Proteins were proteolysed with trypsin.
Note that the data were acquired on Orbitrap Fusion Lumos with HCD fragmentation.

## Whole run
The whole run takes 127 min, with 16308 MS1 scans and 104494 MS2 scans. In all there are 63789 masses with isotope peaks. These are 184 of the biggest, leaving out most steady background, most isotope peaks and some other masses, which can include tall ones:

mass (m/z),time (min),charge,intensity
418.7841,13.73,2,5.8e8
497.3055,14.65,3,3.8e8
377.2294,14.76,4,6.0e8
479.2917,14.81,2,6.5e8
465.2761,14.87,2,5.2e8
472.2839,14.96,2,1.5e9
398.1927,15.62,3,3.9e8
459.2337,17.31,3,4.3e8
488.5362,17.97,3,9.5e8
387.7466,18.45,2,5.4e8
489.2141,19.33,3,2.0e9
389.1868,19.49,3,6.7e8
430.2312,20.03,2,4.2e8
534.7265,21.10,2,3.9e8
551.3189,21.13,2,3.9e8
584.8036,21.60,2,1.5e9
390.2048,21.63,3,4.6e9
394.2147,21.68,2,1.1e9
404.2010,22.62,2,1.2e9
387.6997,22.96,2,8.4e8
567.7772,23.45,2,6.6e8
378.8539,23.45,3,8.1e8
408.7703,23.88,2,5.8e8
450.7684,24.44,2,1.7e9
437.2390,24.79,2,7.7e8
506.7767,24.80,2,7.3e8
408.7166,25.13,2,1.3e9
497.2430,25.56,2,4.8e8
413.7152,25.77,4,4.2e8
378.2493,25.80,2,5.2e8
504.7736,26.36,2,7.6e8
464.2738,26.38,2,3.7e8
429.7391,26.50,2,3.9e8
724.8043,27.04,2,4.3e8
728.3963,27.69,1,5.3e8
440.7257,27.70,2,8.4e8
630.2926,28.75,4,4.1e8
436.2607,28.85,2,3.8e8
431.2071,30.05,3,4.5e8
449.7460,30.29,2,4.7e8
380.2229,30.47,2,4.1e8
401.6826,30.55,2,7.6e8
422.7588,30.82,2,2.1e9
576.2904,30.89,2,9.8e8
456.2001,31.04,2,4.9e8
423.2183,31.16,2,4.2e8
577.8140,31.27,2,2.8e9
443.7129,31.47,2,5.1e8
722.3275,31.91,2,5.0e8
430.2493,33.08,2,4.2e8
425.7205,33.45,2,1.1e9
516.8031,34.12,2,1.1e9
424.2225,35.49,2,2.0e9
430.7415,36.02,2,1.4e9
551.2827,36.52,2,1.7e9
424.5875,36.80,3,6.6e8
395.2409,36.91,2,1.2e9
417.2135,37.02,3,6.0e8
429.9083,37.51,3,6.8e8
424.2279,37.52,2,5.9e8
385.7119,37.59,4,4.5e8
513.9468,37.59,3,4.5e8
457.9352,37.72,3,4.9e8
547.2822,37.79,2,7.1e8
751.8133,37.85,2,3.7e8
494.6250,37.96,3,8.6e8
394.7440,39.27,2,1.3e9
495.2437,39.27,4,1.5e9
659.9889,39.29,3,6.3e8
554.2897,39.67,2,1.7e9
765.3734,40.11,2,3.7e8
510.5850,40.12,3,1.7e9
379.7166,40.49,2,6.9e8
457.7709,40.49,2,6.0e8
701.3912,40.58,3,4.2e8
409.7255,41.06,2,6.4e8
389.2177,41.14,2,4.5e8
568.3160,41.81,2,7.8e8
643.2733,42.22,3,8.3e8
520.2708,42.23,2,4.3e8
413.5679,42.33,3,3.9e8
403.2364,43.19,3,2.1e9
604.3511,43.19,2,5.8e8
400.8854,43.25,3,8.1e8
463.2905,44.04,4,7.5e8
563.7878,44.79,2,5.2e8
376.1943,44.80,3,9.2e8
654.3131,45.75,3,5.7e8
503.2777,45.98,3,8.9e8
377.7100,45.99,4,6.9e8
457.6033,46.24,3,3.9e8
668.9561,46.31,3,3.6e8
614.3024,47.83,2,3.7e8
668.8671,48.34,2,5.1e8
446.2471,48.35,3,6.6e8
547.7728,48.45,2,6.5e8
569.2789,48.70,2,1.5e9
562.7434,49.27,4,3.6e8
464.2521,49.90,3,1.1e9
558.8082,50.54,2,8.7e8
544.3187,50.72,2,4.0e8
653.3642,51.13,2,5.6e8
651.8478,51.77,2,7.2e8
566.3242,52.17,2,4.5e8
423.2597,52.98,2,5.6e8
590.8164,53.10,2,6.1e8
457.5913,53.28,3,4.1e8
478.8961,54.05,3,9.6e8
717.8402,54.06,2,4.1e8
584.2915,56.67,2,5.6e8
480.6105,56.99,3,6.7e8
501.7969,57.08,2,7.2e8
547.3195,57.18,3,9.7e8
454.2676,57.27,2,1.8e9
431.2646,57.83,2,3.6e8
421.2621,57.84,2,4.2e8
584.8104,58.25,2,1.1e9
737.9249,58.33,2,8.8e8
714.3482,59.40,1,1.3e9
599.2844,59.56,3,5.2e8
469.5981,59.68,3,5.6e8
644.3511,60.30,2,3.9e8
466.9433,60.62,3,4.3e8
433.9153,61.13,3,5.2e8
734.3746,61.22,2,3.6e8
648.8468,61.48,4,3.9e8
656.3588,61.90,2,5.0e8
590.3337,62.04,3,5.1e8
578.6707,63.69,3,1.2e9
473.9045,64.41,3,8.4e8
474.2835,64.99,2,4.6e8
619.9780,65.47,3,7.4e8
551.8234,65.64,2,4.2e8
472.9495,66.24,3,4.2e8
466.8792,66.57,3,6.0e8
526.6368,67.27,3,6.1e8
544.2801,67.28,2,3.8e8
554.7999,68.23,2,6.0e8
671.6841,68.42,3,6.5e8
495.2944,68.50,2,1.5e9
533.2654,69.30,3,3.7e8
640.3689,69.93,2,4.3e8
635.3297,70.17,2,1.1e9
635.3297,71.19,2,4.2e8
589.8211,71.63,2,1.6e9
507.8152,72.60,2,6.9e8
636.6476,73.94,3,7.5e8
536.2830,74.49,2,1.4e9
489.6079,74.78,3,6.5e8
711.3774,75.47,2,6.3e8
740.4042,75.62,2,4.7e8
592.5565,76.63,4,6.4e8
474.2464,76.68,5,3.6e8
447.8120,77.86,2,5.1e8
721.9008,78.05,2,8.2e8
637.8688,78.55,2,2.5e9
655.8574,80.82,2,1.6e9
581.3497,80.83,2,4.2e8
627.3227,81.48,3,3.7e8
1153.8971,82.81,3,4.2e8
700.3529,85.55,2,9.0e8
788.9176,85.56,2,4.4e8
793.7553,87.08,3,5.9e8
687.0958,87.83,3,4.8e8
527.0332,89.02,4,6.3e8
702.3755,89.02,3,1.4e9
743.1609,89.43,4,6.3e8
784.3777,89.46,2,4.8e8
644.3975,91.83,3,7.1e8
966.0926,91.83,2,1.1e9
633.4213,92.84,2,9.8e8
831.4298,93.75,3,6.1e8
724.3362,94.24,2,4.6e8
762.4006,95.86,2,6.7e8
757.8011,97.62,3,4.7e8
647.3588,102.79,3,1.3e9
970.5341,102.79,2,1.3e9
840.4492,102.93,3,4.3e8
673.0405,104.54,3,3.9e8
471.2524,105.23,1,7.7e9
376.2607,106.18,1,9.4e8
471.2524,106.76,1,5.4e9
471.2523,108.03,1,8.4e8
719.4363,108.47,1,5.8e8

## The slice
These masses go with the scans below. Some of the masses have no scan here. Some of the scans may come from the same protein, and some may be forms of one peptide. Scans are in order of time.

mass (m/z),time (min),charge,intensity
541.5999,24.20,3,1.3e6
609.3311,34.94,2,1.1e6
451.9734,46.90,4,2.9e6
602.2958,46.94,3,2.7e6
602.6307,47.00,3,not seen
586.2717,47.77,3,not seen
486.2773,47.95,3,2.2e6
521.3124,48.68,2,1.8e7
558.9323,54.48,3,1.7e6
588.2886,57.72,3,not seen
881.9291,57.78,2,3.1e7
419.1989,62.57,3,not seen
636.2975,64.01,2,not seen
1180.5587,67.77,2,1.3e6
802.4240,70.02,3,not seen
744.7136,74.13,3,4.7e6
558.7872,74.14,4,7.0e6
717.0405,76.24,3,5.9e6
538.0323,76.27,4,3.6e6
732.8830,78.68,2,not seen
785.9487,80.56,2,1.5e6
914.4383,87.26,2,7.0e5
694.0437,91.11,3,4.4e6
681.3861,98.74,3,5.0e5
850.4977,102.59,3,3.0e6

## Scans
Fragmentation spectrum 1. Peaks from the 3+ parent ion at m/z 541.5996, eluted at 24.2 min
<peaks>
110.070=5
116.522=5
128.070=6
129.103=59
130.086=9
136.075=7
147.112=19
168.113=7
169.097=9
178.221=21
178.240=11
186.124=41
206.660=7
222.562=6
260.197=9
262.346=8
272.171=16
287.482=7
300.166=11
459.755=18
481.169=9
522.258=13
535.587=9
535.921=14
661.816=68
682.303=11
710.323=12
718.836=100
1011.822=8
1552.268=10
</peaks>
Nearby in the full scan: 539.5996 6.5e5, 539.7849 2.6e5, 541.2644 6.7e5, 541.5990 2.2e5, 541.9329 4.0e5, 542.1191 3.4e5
Peak labels: y1 (147.112); y2 (260.197); y10++ (661.816); y11++ (718.836); y12+++ (522.258); b2 (186.124); b3 (300.166); y1-H2O (129.103); y1-NH3 (130.086); y11-NH3++ (710.323); b2-H2O (168.113); b2-NH3 (169.097); a3 (272.171); parent-NH3+++ (535.587); immonium Y (136.075); parent-NH3+++ 13C (535.921)
Suggested sequence: GKNPERDC[Carbamidomethyl]QNYIK at M+1 (good, 90%)

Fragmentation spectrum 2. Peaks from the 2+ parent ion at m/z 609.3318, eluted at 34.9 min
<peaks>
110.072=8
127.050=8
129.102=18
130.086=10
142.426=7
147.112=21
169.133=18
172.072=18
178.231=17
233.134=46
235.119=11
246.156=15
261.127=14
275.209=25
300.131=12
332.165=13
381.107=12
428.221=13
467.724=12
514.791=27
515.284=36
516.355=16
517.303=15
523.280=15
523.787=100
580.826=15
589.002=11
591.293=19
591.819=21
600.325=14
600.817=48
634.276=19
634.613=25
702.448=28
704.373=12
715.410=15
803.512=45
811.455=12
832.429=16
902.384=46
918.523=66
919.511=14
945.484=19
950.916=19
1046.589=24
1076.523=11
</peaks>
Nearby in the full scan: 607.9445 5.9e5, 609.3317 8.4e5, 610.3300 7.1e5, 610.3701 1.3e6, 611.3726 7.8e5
Peak labels: y1 (147.112); y2 (275.209); y4 (516.355); y6 (702.448); y7 (803.512); y8 (918.523); y9 (1046.589); y9++ (523.787); y10++ (580.826); b2 (172.072); b3 (300.131); y1-H2O (129.102); y1-NH3 (130.086); y9-H2O++ (514.791); y9-NH3++ (515.284); parent-H2O++ (600.325); parent-NH3++ (600.817)
Suggested sequence: GNQDTSVQLKK (firm, 99%)

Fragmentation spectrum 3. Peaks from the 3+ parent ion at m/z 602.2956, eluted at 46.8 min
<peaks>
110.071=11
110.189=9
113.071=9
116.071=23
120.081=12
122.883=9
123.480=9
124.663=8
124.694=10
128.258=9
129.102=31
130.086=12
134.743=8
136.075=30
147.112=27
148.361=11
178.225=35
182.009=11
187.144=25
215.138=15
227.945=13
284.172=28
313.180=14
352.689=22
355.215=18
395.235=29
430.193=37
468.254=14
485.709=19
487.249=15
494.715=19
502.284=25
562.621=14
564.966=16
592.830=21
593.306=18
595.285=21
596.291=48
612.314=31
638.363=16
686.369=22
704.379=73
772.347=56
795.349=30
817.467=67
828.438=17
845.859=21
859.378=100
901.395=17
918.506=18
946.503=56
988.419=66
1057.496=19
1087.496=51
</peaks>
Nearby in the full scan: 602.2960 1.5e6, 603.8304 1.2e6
Peak labels: y1 (147.112); y2 (284.172); y3 (355.215); y5 (612.314); y6 (772.347); y7 (859.378); y7++ (430.193); y8 (988.419); y8++ (494.715); b6 (704.379); b6++ (352.689); b7 (817.467); b8 (946.503); y1-H2O (129.102); y1-NH3 (130.086); y5-NH3 (595.285); y8-H2O++ (485.709); b6-H2O (686.369); a8 (918.506); parent-H2O+++ (596.291); int(TL-CO) (187.144); int(TL) (215.138); immonium H (110.071); immonium F (120.081)
Suggested sequence: GLRFETLESC[Carbamidomethyl]QEAHK (firm, 99%)

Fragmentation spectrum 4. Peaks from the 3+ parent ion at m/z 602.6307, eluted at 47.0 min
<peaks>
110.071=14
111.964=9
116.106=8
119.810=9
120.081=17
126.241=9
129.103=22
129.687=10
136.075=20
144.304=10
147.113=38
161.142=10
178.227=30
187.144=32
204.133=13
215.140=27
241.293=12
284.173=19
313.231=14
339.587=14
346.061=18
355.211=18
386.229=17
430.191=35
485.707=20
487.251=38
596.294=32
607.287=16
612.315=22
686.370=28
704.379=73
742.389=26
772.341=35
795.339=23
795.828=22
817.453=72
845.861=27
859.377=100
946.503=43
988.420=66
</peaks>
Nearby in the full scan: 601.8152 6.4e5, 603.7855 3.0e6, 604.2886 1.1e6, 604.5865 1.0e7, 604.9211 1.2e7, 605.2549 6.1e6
Peak labels: y1 (147.113); y2 (284.173); y3 (355.211); y5 (612.315); y6 (772.341); y7 (859.377); y7++ (430.191); y8 (988.420); b6 (704.379); b7 (817.453); b8 (946.503); y1-H2O (129.103); y8-H2O++ (485.707); b6-H2O (686.370); parent-H2O+++ (596.294); int(TL-CO) (187.144); int(TL) (215.140); immonium H (110.071); immonium F (120.081)
Suggested sequence: GLRFETLESC[Carbamidomethyl]QEAHK at M+1 (firm, 99%)

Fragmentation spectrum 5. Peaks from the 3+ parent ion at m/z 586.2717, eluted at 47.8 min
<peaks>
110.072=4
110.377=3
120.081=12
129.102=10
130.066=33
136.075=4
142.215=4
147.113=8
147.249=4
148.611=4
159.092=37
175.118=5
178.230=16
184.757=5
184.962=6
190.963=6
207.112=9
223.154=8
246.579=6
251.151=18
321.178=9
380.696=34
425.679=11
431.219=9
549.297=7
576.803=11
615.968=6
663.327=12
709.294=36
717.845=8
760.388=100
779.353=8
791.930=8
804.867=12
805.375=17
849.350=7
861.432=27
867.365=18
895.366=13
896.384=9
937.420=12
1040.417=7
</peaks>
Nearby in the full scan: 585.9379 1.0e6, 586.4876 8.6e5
Peak labels: y1 (147.113); y3 (321.178); y5 (549.297); y6 (663.327); y7 (760.388); y7++ (380.696); y8 (861.432); y8++ (431.219); b2 (251.151); b7 (709.294); b8 (895.366); y1-H2O (129.102); a2 (223.154); immonium H (110.072); immonium W (159.092)
Suggested sequence: LHGDDNGWTPNLDSSK at M+1 (firm, 99%)

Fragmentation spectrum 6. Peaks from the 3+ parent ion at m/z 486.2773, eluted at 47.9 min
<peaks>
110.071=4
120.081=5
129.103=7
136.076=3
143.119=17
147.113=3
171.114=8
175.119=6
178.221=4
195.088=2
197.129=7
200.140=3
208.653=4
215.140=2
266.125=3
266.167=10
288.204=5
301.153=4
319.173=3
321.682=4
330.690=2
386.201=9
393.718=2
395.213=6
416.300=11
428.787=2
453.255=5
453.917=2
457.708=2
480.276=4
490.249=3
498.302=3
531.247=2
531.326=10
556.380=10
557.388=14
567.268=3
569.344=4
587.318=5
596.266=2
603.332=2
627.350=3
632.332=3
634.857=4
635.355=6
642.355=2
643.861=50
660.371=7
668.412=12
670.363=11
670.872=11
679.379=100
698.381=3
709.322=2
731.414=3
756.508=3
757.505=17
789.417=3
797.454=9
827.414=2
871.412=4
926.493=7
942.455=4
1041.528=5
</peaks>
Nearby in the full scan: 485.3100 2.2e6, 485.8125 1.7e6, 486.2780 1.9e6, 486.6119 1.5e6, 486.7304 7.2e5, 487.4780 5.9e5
Peak labels: y1 (175.119); y2 (288.204); y3 (416.300); y3++ (208.653); y4 (531.326); y4++ (266.167); y5 (660.371); y5++ (330.690); y6 (789.417); y6++ (395.213); y9++ (587.318); y10++ (643.861); y11++ (679.379); y11+++ (453.255); b2 (171.114); b6 (668.412); b7 (797.454); b8 (926.493); b9 (1041.528); y3-NH3++ (200.140); y5-H2O (642.355); y5-H2O++ (321.682); y6-H2O++ (386.201); y10-H2O++ (634.857); y11-NH3++ (670.872); a2 (143.119); parent-H2O+++ (480.276)
Suggested sequence: VALRLDEEDKLR (firm, 99%)

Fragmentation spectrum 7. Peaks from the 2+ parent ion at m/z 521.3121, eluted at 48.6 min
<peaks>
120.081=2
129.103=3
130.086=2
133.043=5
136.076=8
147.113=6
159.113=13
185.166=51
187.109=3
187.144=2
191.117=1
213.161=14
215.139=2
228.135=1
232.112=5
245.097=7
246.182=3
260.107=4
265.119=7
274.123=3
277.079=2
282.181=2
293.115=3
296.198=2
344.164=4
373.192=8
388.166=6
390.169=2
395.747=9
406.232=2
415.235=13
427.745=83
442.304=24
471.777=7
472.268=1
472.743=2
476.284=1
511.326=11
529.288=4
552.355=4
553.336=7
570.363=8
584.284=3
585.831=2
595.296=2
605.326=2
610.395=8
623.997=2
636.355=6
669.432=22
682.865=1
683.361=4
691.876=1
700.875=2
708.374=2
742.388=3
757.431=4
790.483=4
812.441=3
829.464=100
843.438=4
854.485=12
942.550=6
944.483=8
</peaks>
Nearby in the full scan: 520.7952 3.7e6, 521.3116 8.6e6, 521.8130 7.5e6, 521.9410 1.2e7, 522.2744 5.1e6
Peak labels: y1 (147.113); y2 (246.182); y4 (442.304); y5 (570.363); y6 (669.432); y7 (829.464); y7++ (415.235); y8 (942.550); y8++ (471.777); b2 (213.161); b3 (373.192); y1-H2O (129.103); y1-NH3 (130.086); y5-NH3 (553.336); y7-NH3 (812.441); a2 (185.166); int(VQ) (228.135); int(C[Carbamidomethyl]V-CO) (232.112); int(C[Carbamidomethyl]V) (260.107); int(IC[Carbamidomethyl]) (274.123); int(PVV) (296.198); int(C[Carbamidomethyl]VQ) (388.166); immonium C(cam) (133.043)
Suggested sequence: VIC[Carbamidomethyl]VQPVVK (firm, 99%)

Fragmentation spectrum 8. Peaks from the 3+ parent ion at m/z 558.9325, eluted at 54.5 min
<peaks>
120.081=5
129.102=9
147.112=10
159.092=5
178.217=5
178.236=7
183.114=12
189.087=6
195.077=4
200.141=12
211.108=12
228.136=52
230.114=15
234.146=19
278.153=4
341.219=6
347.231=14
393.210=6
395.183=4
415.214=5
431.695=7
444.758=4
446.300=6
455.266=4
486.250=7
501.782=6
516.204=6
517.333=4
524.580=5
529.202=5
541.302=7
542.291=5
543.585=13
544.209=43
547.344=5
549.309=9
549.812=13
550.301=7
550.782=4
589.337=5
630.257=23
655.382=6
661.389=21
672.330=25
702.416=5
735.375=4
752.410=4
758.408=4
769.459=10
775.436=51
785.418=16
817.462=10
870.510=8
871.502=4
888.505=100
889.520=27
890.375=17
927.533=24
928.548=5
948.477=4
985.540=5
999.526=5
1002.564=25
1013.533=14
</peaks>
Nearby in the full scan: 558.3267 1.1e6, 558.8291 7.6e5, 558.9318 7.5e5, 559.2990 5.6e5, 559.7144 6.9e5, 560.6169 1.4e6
Peak labels: y1 (147.112); y2 (278.153); y3 (415.214); y4 (486.250); y5 (672.330); y6 (785.418); y6++ (393.210); y7 (948.477); b5 (630.257); b7 (890.375); y1-H2O (129.102); immonium W (159.092)
Suggested sequence: KPEDC[Carbamidomethyl]PYLWAHMK (firm, 99%)
Apparently also in the isolation window: LNLNNTVLSK, 2+, precursor 558.33. Ions: b2 (228.136); y2 (234.146); b3 (341.219); y3 (347.231); y4 (446.300); b4 (455.266); y5 (547.344); y6 (661.389); y7 (775.436); y9 (1002.564)

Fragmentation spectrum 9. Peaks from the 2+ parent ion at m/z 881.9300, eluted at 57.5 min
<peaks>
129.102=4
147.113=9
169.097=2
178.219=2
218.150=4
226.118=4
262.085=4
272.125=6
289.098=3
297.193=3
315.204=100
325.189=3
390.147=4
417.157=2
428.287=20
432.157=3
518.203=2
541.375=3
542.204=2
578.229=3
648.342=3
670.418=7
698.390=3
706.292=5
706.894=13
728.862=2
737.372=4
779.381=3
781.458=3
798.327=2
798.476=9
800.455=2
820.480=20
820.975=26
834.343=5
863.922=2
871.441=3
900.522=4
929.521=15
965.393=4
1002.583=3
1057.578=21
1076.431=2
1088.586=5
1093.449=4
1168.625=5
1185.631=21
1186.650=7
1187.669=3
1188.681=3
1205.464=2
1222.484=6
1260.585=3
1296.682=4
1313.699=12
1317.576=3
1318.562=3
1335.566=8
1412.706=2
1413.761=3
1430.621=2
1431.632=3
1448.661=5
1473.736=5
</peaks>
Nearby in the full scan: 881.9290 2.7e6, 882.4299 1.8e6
Peak labels: y1 (147.113); y2 (218.150); y3 (315.204); y4 (428.287); y5 (541.375); y6 (670.418); y7 (798.476); y8 (929.521); y9 (1057.578); y10 (1185.631); y11 (1313.699); y12 (1473.736); y12++ (737.372); b5 (578.229); b6 (706.292); b7 (834.343); b8 (965.393); b9 (1093.449); b10 (1222.484); b11 (1335.566); b12 (1448.661); y1-H2O (129.102); y3-H2O (297.193); y7-NH3 (781.458); y10-NH3 (1168.625); y11-NH3 (1296.682); y11-H2O++ (648.342); y12-NH3++ (728.862); y13-NH3++ (779.381); b3-H2O (272.125); b4-H2O (432.157); b9-NH3 (1076.431); b10-NH3 (1205.464); b11-H2O (1317.576); b11-NH3 (1318.562); b12-H2O (1430.621); b12-NH3 (1431.632); int(PA) (169.097); int(C[Carbamidomethyl]Q) (289.098); int(TC[Carbamidomethyl]Q) (390.147); int(C[Carbamidomethyl]QQ) (417.157); int(TC[Carbamidomethyl]QQ) (518.203)
Suggested sequence: STTC[Carbamidomethyl]QQQMQELLPAK (firm, 99%)

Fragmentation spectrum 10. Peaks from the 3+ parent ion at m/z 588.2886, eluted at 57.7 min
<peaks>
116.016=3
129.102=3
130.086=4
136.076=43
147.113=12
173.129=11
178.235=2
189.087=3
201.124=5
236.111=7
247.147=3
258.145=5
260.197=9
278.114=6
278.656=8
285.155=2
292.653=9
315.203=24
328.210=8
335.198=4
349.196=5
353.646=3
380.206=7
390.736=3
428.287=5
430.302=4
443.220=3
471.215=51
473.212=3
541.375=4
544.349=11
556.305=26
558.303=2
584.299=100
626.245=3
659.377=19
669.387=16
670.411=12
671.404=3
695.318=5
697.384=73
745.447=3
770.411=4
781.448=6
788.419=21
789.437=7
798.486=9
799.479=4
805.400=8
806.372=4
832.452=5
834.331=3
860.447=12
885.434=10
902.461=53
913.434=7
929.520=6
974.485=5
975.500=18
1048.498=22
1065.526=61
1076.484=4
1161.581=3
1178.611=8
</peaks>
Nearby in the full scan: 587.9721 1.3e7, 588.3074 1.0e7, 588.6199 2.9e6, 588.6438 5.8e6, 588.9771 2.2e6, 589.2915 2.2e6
Same neutral mass as scan 9, in a different charge state and at about the same time. Shared peaks include scan 9's b7, y1, y3, y4, y5, y6, y7 and y8.
Peak labels: y1 (147.113); y3 (315.203); y4 (428.287); y5 (541.375); y6 (670.411); y7 (798.486); y8 (929.520); b2 (189.087); b7 (834.331); y1-H2O (129.102); y1-NH3 (130.086); y2-NH3 (201.124); y7-NH3 (781.448); y7-H2O++ (390.736)
Suggested sequence: STTC[Carbamidomethyl]QQQMQELLPAK (good, 90%)
Apparently also in the isolation window: RGPC[Carbamidomethyl]IIYNEDNGIIK, 3+, precursor 587.97. Ions: y2 (260.197); y4 (430.302); b4 (471.215); y5 (544.349); b5 (584.299); y6 (659.377); b6 (697.384); y7 (788.419); b7 (860.447); y8 (902.461); b8 (974.485); y9 (1065.526); y10 (1178.611)

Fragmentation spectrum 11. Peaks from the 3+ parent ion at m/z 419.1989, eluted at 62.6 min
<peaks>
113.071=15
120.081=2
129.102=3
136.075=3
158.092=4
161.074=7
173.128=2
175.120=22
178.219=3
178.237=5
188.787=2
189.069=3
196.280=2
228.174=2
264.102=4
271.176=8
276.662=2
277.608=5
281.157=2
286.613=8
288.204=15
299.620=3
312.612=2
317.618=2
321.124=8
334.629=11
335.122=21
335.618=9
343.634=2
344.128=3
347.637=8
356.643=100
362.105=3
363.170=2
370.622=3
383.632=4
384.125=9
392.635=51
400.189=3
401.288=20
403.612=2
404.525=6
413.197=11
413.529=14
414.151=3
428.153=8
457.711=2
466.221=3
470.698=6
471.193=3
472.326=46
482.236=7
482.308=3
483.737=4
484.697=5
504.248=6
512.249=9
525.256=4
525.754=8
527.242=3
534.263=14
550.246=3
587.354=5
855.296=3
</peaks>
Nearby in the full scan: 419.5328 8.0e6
Peak labels: y1 (175.120); y2 (288.204); y3 (401.288); y4 (472.326); y8++ (483.737); y9++ (534.263); y10+++ (400.189); b2 (189.069); b8 (855.296); y1-NH3 (158.092); y2-NH3 (271.176); y9-H2O++ (525.256); y9-NH3++ (525.754); a2 (161.074); parent-H2O+++ (413.197); parent-H2O+++ 13C (413.529)
Suggested sequence: GMTNINDALLR and a calcium ion in place of two protons (+37.947 Da), position not fixed by the fragments (good, 90%)

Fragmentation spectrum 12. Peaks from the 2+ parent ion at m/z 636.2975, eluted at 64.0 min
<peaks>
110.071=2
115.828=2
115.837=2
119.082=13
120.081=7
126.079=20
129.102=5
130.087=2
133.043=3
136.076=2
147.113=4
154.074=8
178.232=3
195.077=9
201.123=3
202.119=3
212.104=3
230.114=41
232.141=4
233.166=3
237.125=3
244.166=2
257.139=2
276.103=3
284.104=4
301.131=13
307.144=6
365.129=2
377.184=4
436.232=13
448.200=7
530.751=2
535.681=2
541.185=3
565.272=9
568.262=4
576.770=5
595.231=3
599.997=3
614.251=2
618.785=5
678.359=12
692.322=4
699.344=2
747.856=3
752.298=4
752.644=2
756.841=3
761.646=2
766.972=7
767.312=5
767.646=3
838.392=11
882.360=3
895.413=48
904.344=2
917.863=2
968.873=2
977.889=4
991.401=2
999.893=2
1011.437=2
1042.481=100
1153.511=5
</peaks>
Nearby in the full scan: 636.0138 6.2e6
Peak labels: y2 (232.141); y4 (436.232); y5 (565.272); y6 (678.359); y7 (838.392); y8 (895.413); y9 (1042.481); b2 (230.114); b3 (377.184); y10-NH3 (1153.511); y10-H2O++ (576.770); b2-H2O (212.104); a2 (202.119); int(FGC[Carbamidomethyl]) (365.129); immonium F (120.081); immonium C(cam) (133.043)
Suggested sequence: TQFGC[Carbamidomethyl]LEGFGR (firm, 99%)

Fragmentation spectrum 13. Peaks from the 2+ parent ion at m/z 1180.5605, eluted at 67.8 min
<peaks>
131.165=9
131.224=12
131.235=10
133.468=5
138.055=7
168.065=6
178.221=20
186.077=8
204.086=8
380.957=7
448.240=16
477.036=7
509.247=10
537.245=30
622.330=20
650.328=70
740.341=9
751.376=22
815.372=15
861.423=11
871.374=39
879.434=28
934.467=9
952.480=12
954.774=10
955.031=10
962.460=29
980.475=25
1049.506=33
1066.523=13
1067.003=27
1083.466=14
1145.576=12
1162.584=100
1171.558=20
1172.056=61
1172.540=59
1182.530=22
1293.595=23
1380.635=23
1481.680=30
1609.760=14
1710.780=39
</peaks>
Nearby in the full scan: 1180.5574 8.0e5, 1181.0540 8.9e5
Peak labels: y3 (448.240); y5 (740.341); y6 (871.374); y8 (1083.466); y10 (1293.595); y11 (1380.635); y12 (1481.680); y13 (1609.760); y14 (1710.780); b5 (537.245); b6 (650.328); b7 (751.376); b8 (879.434); b9 (980.475); b8-H2O (861.423); b9-H2O (962.460); b10-H2O (1049.506); b11-H2O (1162.584); a5 (509.247); a6 (622.330); parent-H2O++ (1171.558); parent-NH3++ (1172.056)
Suggested sequence: LDGNHITQTSLPPDMYEC[Carbamidomethyl]LR (firm, 99%)

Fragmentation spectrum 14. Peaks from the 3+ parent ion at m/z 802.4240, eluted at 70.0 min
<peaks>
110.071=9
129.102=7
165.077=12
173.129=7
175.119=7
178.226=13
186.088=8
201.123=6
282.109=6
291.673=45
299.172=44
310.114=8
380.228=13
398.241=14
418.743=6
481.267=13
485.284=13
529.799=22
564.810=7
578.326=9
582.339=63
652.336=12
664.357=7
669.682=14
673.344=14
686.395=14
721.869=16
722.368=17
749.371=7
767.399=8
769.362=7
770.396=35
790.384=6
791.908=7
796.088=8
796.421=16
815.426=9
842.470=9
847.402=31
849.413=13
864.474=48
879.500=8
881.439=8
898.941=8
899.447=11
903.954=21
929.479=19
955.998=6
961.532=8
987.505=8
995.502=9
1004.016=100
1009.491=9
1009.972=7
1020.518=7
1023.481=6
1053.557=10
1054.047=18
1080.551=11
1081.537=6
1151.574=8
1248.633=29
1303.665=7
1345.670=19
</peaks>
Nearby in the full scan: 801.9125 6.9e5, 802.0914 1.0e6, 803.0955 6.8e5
Peak labels: y7 (767.399); y8 (881.439); y9 (1009.491); y10 (1080.551); y11 (1151.574); y12 (1248.633); y13 (1345.670); y13++ (673.344); y14++ (721.869); y15++ (770.396); b2 (201.123); b7 (864.474); b8 (961.532); b8++ (481.267); b9++ (529.799); b10++ (578.326); y1-H2O (129.102); y7-H2O (749.371); a2 (173.129); parent-NH3+++ (796.088); immonium H (110.071); y14++ 13C (722.368); parent-NH3+++ 13C (796.421)
Suggested sequence: SIVIHWQPPPPAAQNGEITGYK at M+2 (good, 90%)

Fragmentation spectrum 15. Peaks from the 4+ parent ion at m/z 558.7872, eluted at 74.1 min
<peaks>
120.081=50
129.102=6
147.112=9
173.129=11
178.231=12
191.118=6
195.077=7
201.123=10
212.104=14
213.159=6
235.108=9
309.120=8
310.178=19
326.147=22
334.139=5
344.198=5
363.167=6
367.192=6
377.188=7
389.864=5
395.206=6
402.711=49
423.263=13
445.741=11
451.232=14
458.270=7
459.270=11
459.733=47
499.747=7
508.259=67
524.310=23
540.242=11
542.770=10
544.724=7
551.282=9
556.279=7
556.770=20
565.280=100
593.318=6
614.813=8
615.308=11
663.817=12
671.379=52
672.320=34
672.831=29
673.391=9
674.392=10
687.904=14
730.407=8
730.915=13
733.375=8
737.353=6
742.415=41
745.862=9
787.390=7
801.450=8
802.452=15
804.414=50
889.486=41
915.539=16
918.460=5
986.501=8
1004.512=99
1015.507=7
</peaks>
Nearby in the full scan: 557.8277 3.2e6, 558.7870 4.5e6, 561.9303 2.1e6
Peak labels: y1 (147.112); y2 (310.178); y3 (423.263); y4 (524.310); y5 (671.379); y6 (742.415); y7 (889.486); y8 (1004.512); b2 (212.104); b6 (733.375); b6++ (367.192); b7 (804.414); b7++ (402.711); b9 (1015.507); b9++ (508.259); b10++ (565.280); b10+++ (377.188); b11++ (614.813); b13++ (745.862); y1-H2O (129.102); y8-H2O (986.501); b2-NH3 (195.077); b7-NH3 (787.390); b9-NH3++ (499.747); b10-H2O++ (556.279); b10-NH3++ (556.770); b12-NH3++ (663.817); b13-NH3++ (737.353); int(PNN) (326.147); int(DFA) (334.139); int(PNNVD) (540.242); immonium F (120.081)
Suggested sequence: NPHRDLAPNNVDFAFTLYK (firm, 99%)

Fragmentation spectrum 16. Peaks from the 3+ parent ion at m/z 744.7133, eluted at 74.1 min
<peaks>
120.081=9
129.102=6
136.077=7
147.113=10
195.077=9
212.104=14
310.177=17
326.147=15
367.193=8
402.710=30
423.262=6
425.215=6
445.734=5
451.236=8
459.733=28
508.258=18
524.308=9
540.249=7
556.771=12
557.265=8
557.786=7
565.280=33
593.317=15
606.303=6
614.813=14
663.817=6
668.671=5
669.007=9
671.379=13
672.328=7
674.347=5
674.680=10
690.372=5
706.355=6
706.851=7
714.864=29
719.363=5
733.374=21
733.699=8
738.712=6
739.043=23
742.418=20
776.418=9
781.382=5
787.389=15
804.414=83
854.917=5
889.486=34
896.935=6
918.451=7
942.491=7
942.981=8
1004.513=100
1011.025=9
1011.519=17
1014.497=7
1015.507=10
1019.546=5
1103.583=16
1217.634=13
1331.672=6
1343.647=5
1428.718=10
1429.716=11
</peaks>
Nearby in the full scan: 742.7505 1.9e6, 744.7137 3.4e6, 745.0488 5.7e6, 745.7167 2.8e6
The same neutral mass as scan 15, at another charge and at about the same time. Shared peaks include scan 15's y1, y2, y3, y4, y5, y6, y7 and y8.
Peak labels: y1 (147.113); y2 (310.177); y3 (423.262); y4 (524.308); y5 (671.379); y6 (742.418); y7 (889.486); y8 (1004.513); y9 (1103.583); y10 (1217.634); y11 (1331.672); y12 (1428.718); y12++ (714.864); y16++ (942.491); y17++ (1011.025); y17+++ (674.347); b2 (212.104); b6 (733.374); b6++ (367.193); b7 (804.414); b7++ (402.710); b8++ (451.236); b9 (1015.507); b9++ (508.258); b10++ (565.280); b11++ (614.813); b12 (1343.647); b12++ (672.328); b14++ (781.382); b15++ (854.917); y1-H2O (129.102); y12-NH3++ (706.355); b2-NH3 (195.077); b7-NH3 (787.389); b10-NH3++ (556.771); b11-NH3++ (606.303); b12-NH3++ (663.817); b16-NH3++ (896.935); a7 (776.418); parent-H2O+++ (738.712); parent-NH3+++ (739.043); int(PNN) (326.147); int(PNNV) (425.215); int(PHRDLA) (690.372); immonium F (120.081); immonium Y (136.077); y17+++ 13C (674.680); y12-NH3++ 13C (706.851); y17++ 13C (1011.519); y12 13C (1429.716)
Suggested sequence: NPHRDLAPNNVDFAFTLYK (firm, 99%)

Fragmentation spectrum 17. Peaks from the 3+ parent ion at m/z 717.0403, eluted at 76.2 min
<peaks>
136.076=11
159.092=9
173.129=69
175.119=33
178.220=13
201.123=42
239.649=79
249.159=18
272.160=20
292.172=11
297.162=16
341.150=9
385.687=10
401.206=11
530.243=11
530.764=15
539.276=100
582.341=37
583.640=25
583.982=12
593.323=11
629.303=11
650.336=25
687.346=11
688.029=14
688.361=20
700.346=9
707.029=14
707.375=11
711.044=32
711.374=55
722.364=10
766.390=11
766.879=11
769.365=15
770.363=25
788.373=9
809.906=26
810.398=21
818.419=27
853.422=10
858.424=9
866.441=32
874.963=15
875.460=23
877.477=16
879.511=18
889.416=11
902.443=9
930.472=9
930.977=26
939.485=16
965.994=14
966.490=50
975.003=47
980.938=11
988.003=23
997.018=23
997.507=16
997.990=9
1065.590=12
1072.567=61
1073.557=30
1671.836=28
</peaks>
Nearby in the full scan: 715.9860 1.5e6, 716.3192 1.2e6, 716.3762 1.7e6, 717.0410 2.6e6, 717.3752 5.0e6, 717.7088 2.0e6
Peak labels: y1 (175.119); y3++ (239.649); y4 (593.323); y4++ (297.162); y5 (722.364); y8++ (539.276); y13++ (818.419); y14++ (874.963); y15++ (939.485); y16++ (975.003); y16+++ (650.336); y17+++ (688.029); b2 (201.123); b3 (272.160); b4 (401.206); b7 (688.361); b10 (1072.567); b15 (1671.836); b17++ (988.003); y8-NH3++ (530.764); y12-NH3++ (766.390); y13-NH3++ (809.906); y14-NH3++ (866.441); y15-H2O++ (930.472); y15-NH3++ (930.977); y16-H2O++ (965.994); y16-NH3++ (966.490); a2 (173.129); parent-H2O+++ (711.044); parent-NH3+++ (711.374); y14++ 13C (875.460)
Suggested sequence: SLAELSSRLDQQVEDFRR (firm, 99%)
Apparently also in the isolation window: HTFSGVASVESSSGEAFHVGKTPIVGQPSIPGGPVR, 5+, precursor 715.98. Ions: b5 (530.243); y6 (582.341); b7 (700.346); y9 (879.511)

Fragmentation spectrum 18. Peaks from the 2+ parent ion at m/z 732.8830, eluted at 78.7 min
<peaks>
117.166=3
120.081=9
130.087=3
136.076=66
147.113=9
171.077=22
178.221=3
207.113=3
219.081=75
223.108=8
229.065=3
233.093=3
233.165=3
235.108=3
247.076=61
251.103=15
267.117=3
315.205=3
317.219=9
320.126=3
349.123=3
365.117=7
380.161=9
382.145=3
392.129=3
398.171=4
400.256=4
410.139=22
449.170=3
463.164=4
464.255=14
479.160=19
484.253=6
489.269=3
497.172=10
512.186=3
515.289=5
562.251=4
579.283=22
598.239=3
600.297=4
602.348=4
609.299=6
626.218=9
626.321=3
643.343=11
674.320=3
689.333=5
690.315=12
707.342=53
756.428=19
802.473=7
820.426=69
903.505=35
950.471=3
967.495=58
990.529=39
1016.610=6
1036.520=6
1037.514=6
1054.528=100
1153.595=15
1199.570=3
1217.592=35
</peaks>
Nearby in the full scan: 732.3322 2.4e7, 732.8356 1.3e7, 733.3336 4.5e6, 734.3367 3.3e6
Peak labels: y1 (147.113); y3 (315.205); y5 (489.269); y6 (602.348); y8 (802.473); y9 (903.505); y10 (1016.610); b3 (320.126); b4 (449.170); b5 (562.251); y1-NH3 (130.087); immonium F (120.081)
Suggested sequence: FGDELTSILSSPAK (good, 90%)
Apparently also in the isolation window: DMYSFLQDM[Oxidation]GLK, 2+, precursor 732.33. Ions: b2 (247.076); y3 (317.219); b3 (410.139); y4 (464.255); b4 (497.172); y5 (579.283); y6 (707.342); y7 (820.426); y8 (967.495); y9 (1054.528); y10 (1217.592)

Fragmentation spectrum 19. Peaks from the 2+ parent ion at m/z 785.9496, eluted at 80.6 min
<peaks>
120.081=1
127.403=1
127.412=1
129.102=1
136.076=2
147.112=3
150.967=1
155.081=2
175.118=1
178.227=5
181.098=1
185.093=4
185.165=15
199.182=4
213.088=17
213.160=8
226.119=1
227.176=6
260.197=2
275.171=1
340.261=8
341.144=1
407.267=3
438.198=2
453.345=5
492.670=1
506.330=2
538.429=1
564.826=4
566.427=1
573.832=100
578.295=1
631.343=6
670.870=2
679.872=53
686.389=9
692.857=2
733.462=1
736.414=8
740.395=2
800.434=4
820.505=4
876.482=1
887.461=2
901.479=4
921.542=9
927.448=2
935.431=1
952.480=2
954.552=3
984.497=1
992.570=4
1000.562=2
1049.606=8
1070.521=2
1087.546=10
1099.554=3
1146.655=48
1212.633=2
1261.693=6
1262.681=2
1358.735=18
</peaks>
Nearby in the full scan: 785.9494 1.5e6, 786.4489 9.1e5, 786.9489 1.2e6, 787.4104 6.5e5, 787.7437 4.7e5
Peak labels: y1 (147.112); y2 (260.197); y3 (407.267); y4 (506.330); y6 (733.462); y7 (820.505); y8 (921.542); y9 (992.570); y10 (1049.606); y11 (1146.655); y11++ (573.832); y12 (1261.693); y12++ (631.343); y13 (1358.735); y13++ (679.872); y14++ (736.414); b2 (213.160); b10 (952.480); y1-H2O (129.102); y11-H2O++ (564.826); y13-H2O++ (670.870); a2 (185.165); int(PG) (155.081); int(PD-CO) (185.093); int(PD) (213.088); int(PGA) (226.119); int(DPGA) (341.144); int(PDPGA) (438.198); immonium F (120.081)
Suggested sequence: VLPDPGATSNLVFLK (firm, 99%)

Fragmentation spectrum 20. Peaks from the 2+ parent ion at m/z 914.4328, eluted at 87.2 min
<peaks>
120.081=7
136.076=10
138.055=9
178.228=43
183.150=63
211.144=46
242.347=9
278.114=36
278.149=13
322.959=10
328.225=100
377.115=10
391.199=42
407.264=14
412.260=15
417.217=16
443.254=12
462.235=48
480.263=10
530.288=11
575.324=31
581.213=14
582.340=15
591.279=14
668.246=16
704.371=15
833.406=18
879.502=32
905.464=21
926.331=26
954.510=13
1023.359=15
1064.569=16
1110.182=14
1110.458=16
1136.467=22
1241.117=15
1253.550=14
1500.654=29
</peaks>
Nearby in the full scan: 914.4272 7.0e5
Peak labels: y3 (328.225); y4 (443.254); y11 (1253.550); b2 (278.114); b3 (391.199); b4 (462.235); b5 (575.324); b6 (704.371); b7 (833.406); b13 (1500.654); int(PI-CO) (183.150); int(PI) (211.144); int(ESC[Carbamidomethyl]) (377.115); int(NLAI) (412.260); immonium F (120.081); immonium Y (136.076)
Suggested sequence: YNLAIEESC[Carbamidomethyl]TFGDPIV (firm, 99%)

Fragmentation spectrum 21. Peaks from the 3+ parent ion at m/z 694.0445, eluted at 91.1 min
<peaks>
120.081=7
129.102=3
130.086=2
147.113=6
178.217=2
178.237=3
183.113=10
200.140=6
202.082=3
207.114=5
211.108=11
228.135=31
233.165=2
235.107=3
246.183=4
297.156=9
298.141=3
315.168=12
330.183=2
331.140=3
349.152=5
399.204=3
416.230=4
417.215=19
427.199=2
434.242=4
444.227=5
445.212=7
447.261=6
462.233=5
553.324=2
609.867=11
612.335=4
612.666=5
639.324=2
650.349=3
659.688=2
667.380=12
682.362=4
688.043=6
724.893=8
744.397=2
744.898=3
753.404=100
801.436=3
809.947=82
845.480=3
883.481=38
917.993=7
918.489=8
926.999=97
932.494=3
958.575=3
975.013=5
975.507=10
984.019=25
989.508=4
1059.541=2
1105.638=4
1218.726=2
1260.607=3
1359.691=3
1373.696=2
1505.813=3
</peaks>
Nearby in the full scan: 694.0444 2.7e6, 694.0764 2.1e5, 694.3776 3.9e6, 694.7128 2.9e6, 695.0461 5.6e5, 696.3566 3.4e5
Peak labels: y1 (147.113); y2 (246.183); y4 (447.261); y7 (845.480); y8 (958.575); y9 (1105.638); y9++ (553.324); y10 (1218.726); y10++ (609.867); y11++ (667.380); y12++ (724.893); y13 (1505.813); y13++ (753.404); y14++ (809.947); y15++ (883.481); y16++ (926.999); y17++ (984.019); b2 (228.135); b3 (315.168); b4 (462.233); y1-H2O (129.102); y1-NH3 (130.086); y13-H2O++ (744.397); y13-NH3++ (744.898); y14-NH3++ (801.436); y16-H2O++ (917.993); y16-NH3++ (918.489); y17-H2O++ (975.013); y17-NH3++ (975.507); b2-NH3 (211.108); b3-H2O (297.156); b3-NH3 (298.141); b4-H2O (444.227); b4-NH3 (445.212); a2 (200.140); a4 (434.242); parent-H2O+++ (688.043); int(NS) (202.082); int(SF-CO) (207.114); int(SF) (235.107); int(NSF-H2O) (331.140); int(NSF) (349.152); immonium F (120.081)
Suggested sequence: LNSFLGDDIFLREISNVK (firm, 99%)

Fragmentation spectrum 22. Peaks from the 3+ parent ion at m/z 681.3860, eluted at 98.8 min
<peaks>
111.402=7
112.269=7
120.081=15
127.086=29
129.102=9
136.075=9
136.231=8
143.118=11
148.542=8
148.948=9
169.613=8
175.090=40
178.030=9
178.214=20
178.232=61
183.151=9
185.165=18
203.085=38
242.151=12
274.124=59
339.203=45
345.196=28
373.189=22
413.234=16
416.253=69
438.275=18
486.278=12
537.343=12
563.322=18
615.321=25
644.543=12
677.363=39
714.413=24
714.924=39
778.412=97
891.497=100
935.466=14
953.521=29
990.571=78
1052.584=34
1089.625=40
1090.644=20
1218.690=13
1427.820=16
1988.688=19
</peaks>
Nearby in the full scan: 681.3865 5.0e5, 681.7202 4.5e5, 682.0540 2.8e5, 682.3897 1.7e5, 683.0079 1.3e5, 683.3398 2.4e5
Peak labels: y4 (416.253); y5 (563.322); y6 (677.363); y7 (778.412); y8 (891.497); y9 (990.571); y10 (1089.625); y13 (1427.820); y13++ (714.413); b2 (203.085); b3 (274.124); b4 (373.189); b5 (486.278); b6 (615.321); b9 (953.521); b10 (1052.584); y1-H2O (129.102); a2 (175.090); a4 (345.196); int(LQ) (242.151); int(PLQ) (339.203); int(PLQV) (438.275); int(PLQVV) (537.343); immonium F (120.081)
Suggested sequence: AMAVLEPLQVVITNFPATK (firm, 99%)

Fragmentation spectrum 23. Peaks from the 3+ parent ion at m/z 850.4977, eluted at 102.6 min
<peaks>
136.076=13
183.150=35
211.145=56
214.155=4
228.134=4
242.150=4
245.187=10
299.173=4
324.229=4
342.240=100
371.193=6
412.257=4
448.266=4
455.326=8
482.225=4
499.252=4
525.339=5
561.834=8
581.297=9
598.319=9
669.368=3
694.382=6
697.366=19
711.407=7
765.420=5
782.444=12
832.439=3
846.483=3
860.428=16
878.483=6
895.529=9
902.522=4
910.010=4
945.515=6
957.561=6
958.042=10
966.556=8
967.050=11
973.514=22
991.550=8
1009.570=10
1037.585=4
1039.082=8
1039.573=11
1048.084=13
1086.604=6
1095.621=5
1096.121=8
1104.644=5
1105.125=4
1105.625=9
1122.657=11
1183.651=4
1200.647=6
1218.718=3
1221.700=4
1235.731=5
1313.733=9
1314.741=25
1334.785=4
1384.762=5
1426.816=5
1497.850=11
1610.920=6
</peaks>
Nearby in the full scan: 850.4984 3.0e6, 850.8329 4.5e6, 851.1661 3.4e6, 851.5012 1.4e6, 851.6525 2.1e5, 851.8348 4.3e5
Peak labels: y2 (245.187); y3 (342.240); y4 (455.326); y11 (1314.741); b2 (242.150); b3 (371.193); b4 (499.252); b5 (598.319); b6 (711.407); b7 (782.444); b8 (895.529); b9 (1009.570); b10 (1122.657); b11 (1235.731); b16++ (902.522); b17++ (966.556); b18++ (1048.084); y3-H2O (324.229); b4-NH3 (482.225); b5-NH3 (581.297); b6-NH3 (694.382); b7-NH3 (765.420); b9-H2O (991.550); b10-NH3 (1105.625); b11-NH3 (1218.718); b17-NH3++ (958.042); b18-H2O++ (1039.082); b18-NH3++ (1039.573); b19-H2O++ (1095.621); b19-NH3++ (1096.121); a2 (214.155); int(LP-CO) (183.150); int(LP) (211.145); int(QV) (228.134); int(AIN) (299.173); int(QVIA) (412.257); int(PSRDIQ) (697.366); immonium Y (136.076); b17++ 13C (967.050)
Suggested sequence: QLEQVIAINLLPSRDIQYLPLI (firm, 99%)

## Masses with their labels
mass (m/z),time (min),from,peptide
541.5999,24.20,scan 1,GKNPERDC[Carbamidomethyl]QNYIK at M+1
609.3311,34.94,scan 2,GNQDTSVQLKK
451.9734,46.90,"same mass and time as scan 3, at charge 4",GLRFETLESC[Carbamidomethyl]QEAHK
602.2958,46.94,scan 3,GLRFETLESC[Carbamidomethyl]QEAHK
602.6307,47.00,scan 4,GLRFETLESC[Carbamidomethyl]QEAHK at M+1
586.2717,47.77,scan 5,LHGDDNGWTPNLDSSK at M+1
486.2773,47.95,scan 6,VALRLDEEDKLR
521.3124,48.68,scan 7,VIC[Carbamidomethyl]VQPVVK
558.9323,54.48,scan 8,KPEDC[Carbamidomethyl]PYLWAHMK
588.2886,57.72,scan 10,STTC[Carbamidomethyl]QQQMQELLPAK
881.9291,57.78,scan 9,STTC[Carbamidomethyl]QQQMQELLPAK
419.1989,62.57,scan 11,GMTNINDALLR with a calcium ion in place of two protons (+37.947 Da); the site is not settled
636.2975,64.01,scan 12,TQFGC[Carbamidomethyl]LEGFGR
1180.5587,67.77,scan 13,LDGNHITQTSLPPDMYEC[Carbamidomethyl]LR
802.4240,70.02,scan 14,SIVIHWQPPPPAAQNGEITGYK at M+2
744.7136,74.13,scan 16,NPHRDLAPNNVDFAFTLYK
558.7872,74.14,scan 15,NPHRDLAPNNVDFAFTLYK
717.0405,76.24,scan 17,SLAELSSRLDQQVEDFRR
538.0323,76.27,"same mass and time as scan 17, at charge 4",SLAELSSRLDQQVEDFRR
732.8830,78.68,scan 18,FGDELTSILSSPAK
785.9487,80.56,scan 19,VLPDPGATSNLVFLK
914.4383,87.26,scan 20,YNLAIEESC[Carbamidomethyl]TFGDPIV
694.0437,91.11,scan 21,LNSFLGDDIFLREISNVK
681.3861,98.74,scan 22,AMAVLEPLQVVITNFPATK
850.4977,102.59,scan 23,QLEQVIAINLLPSRDIQYLPLI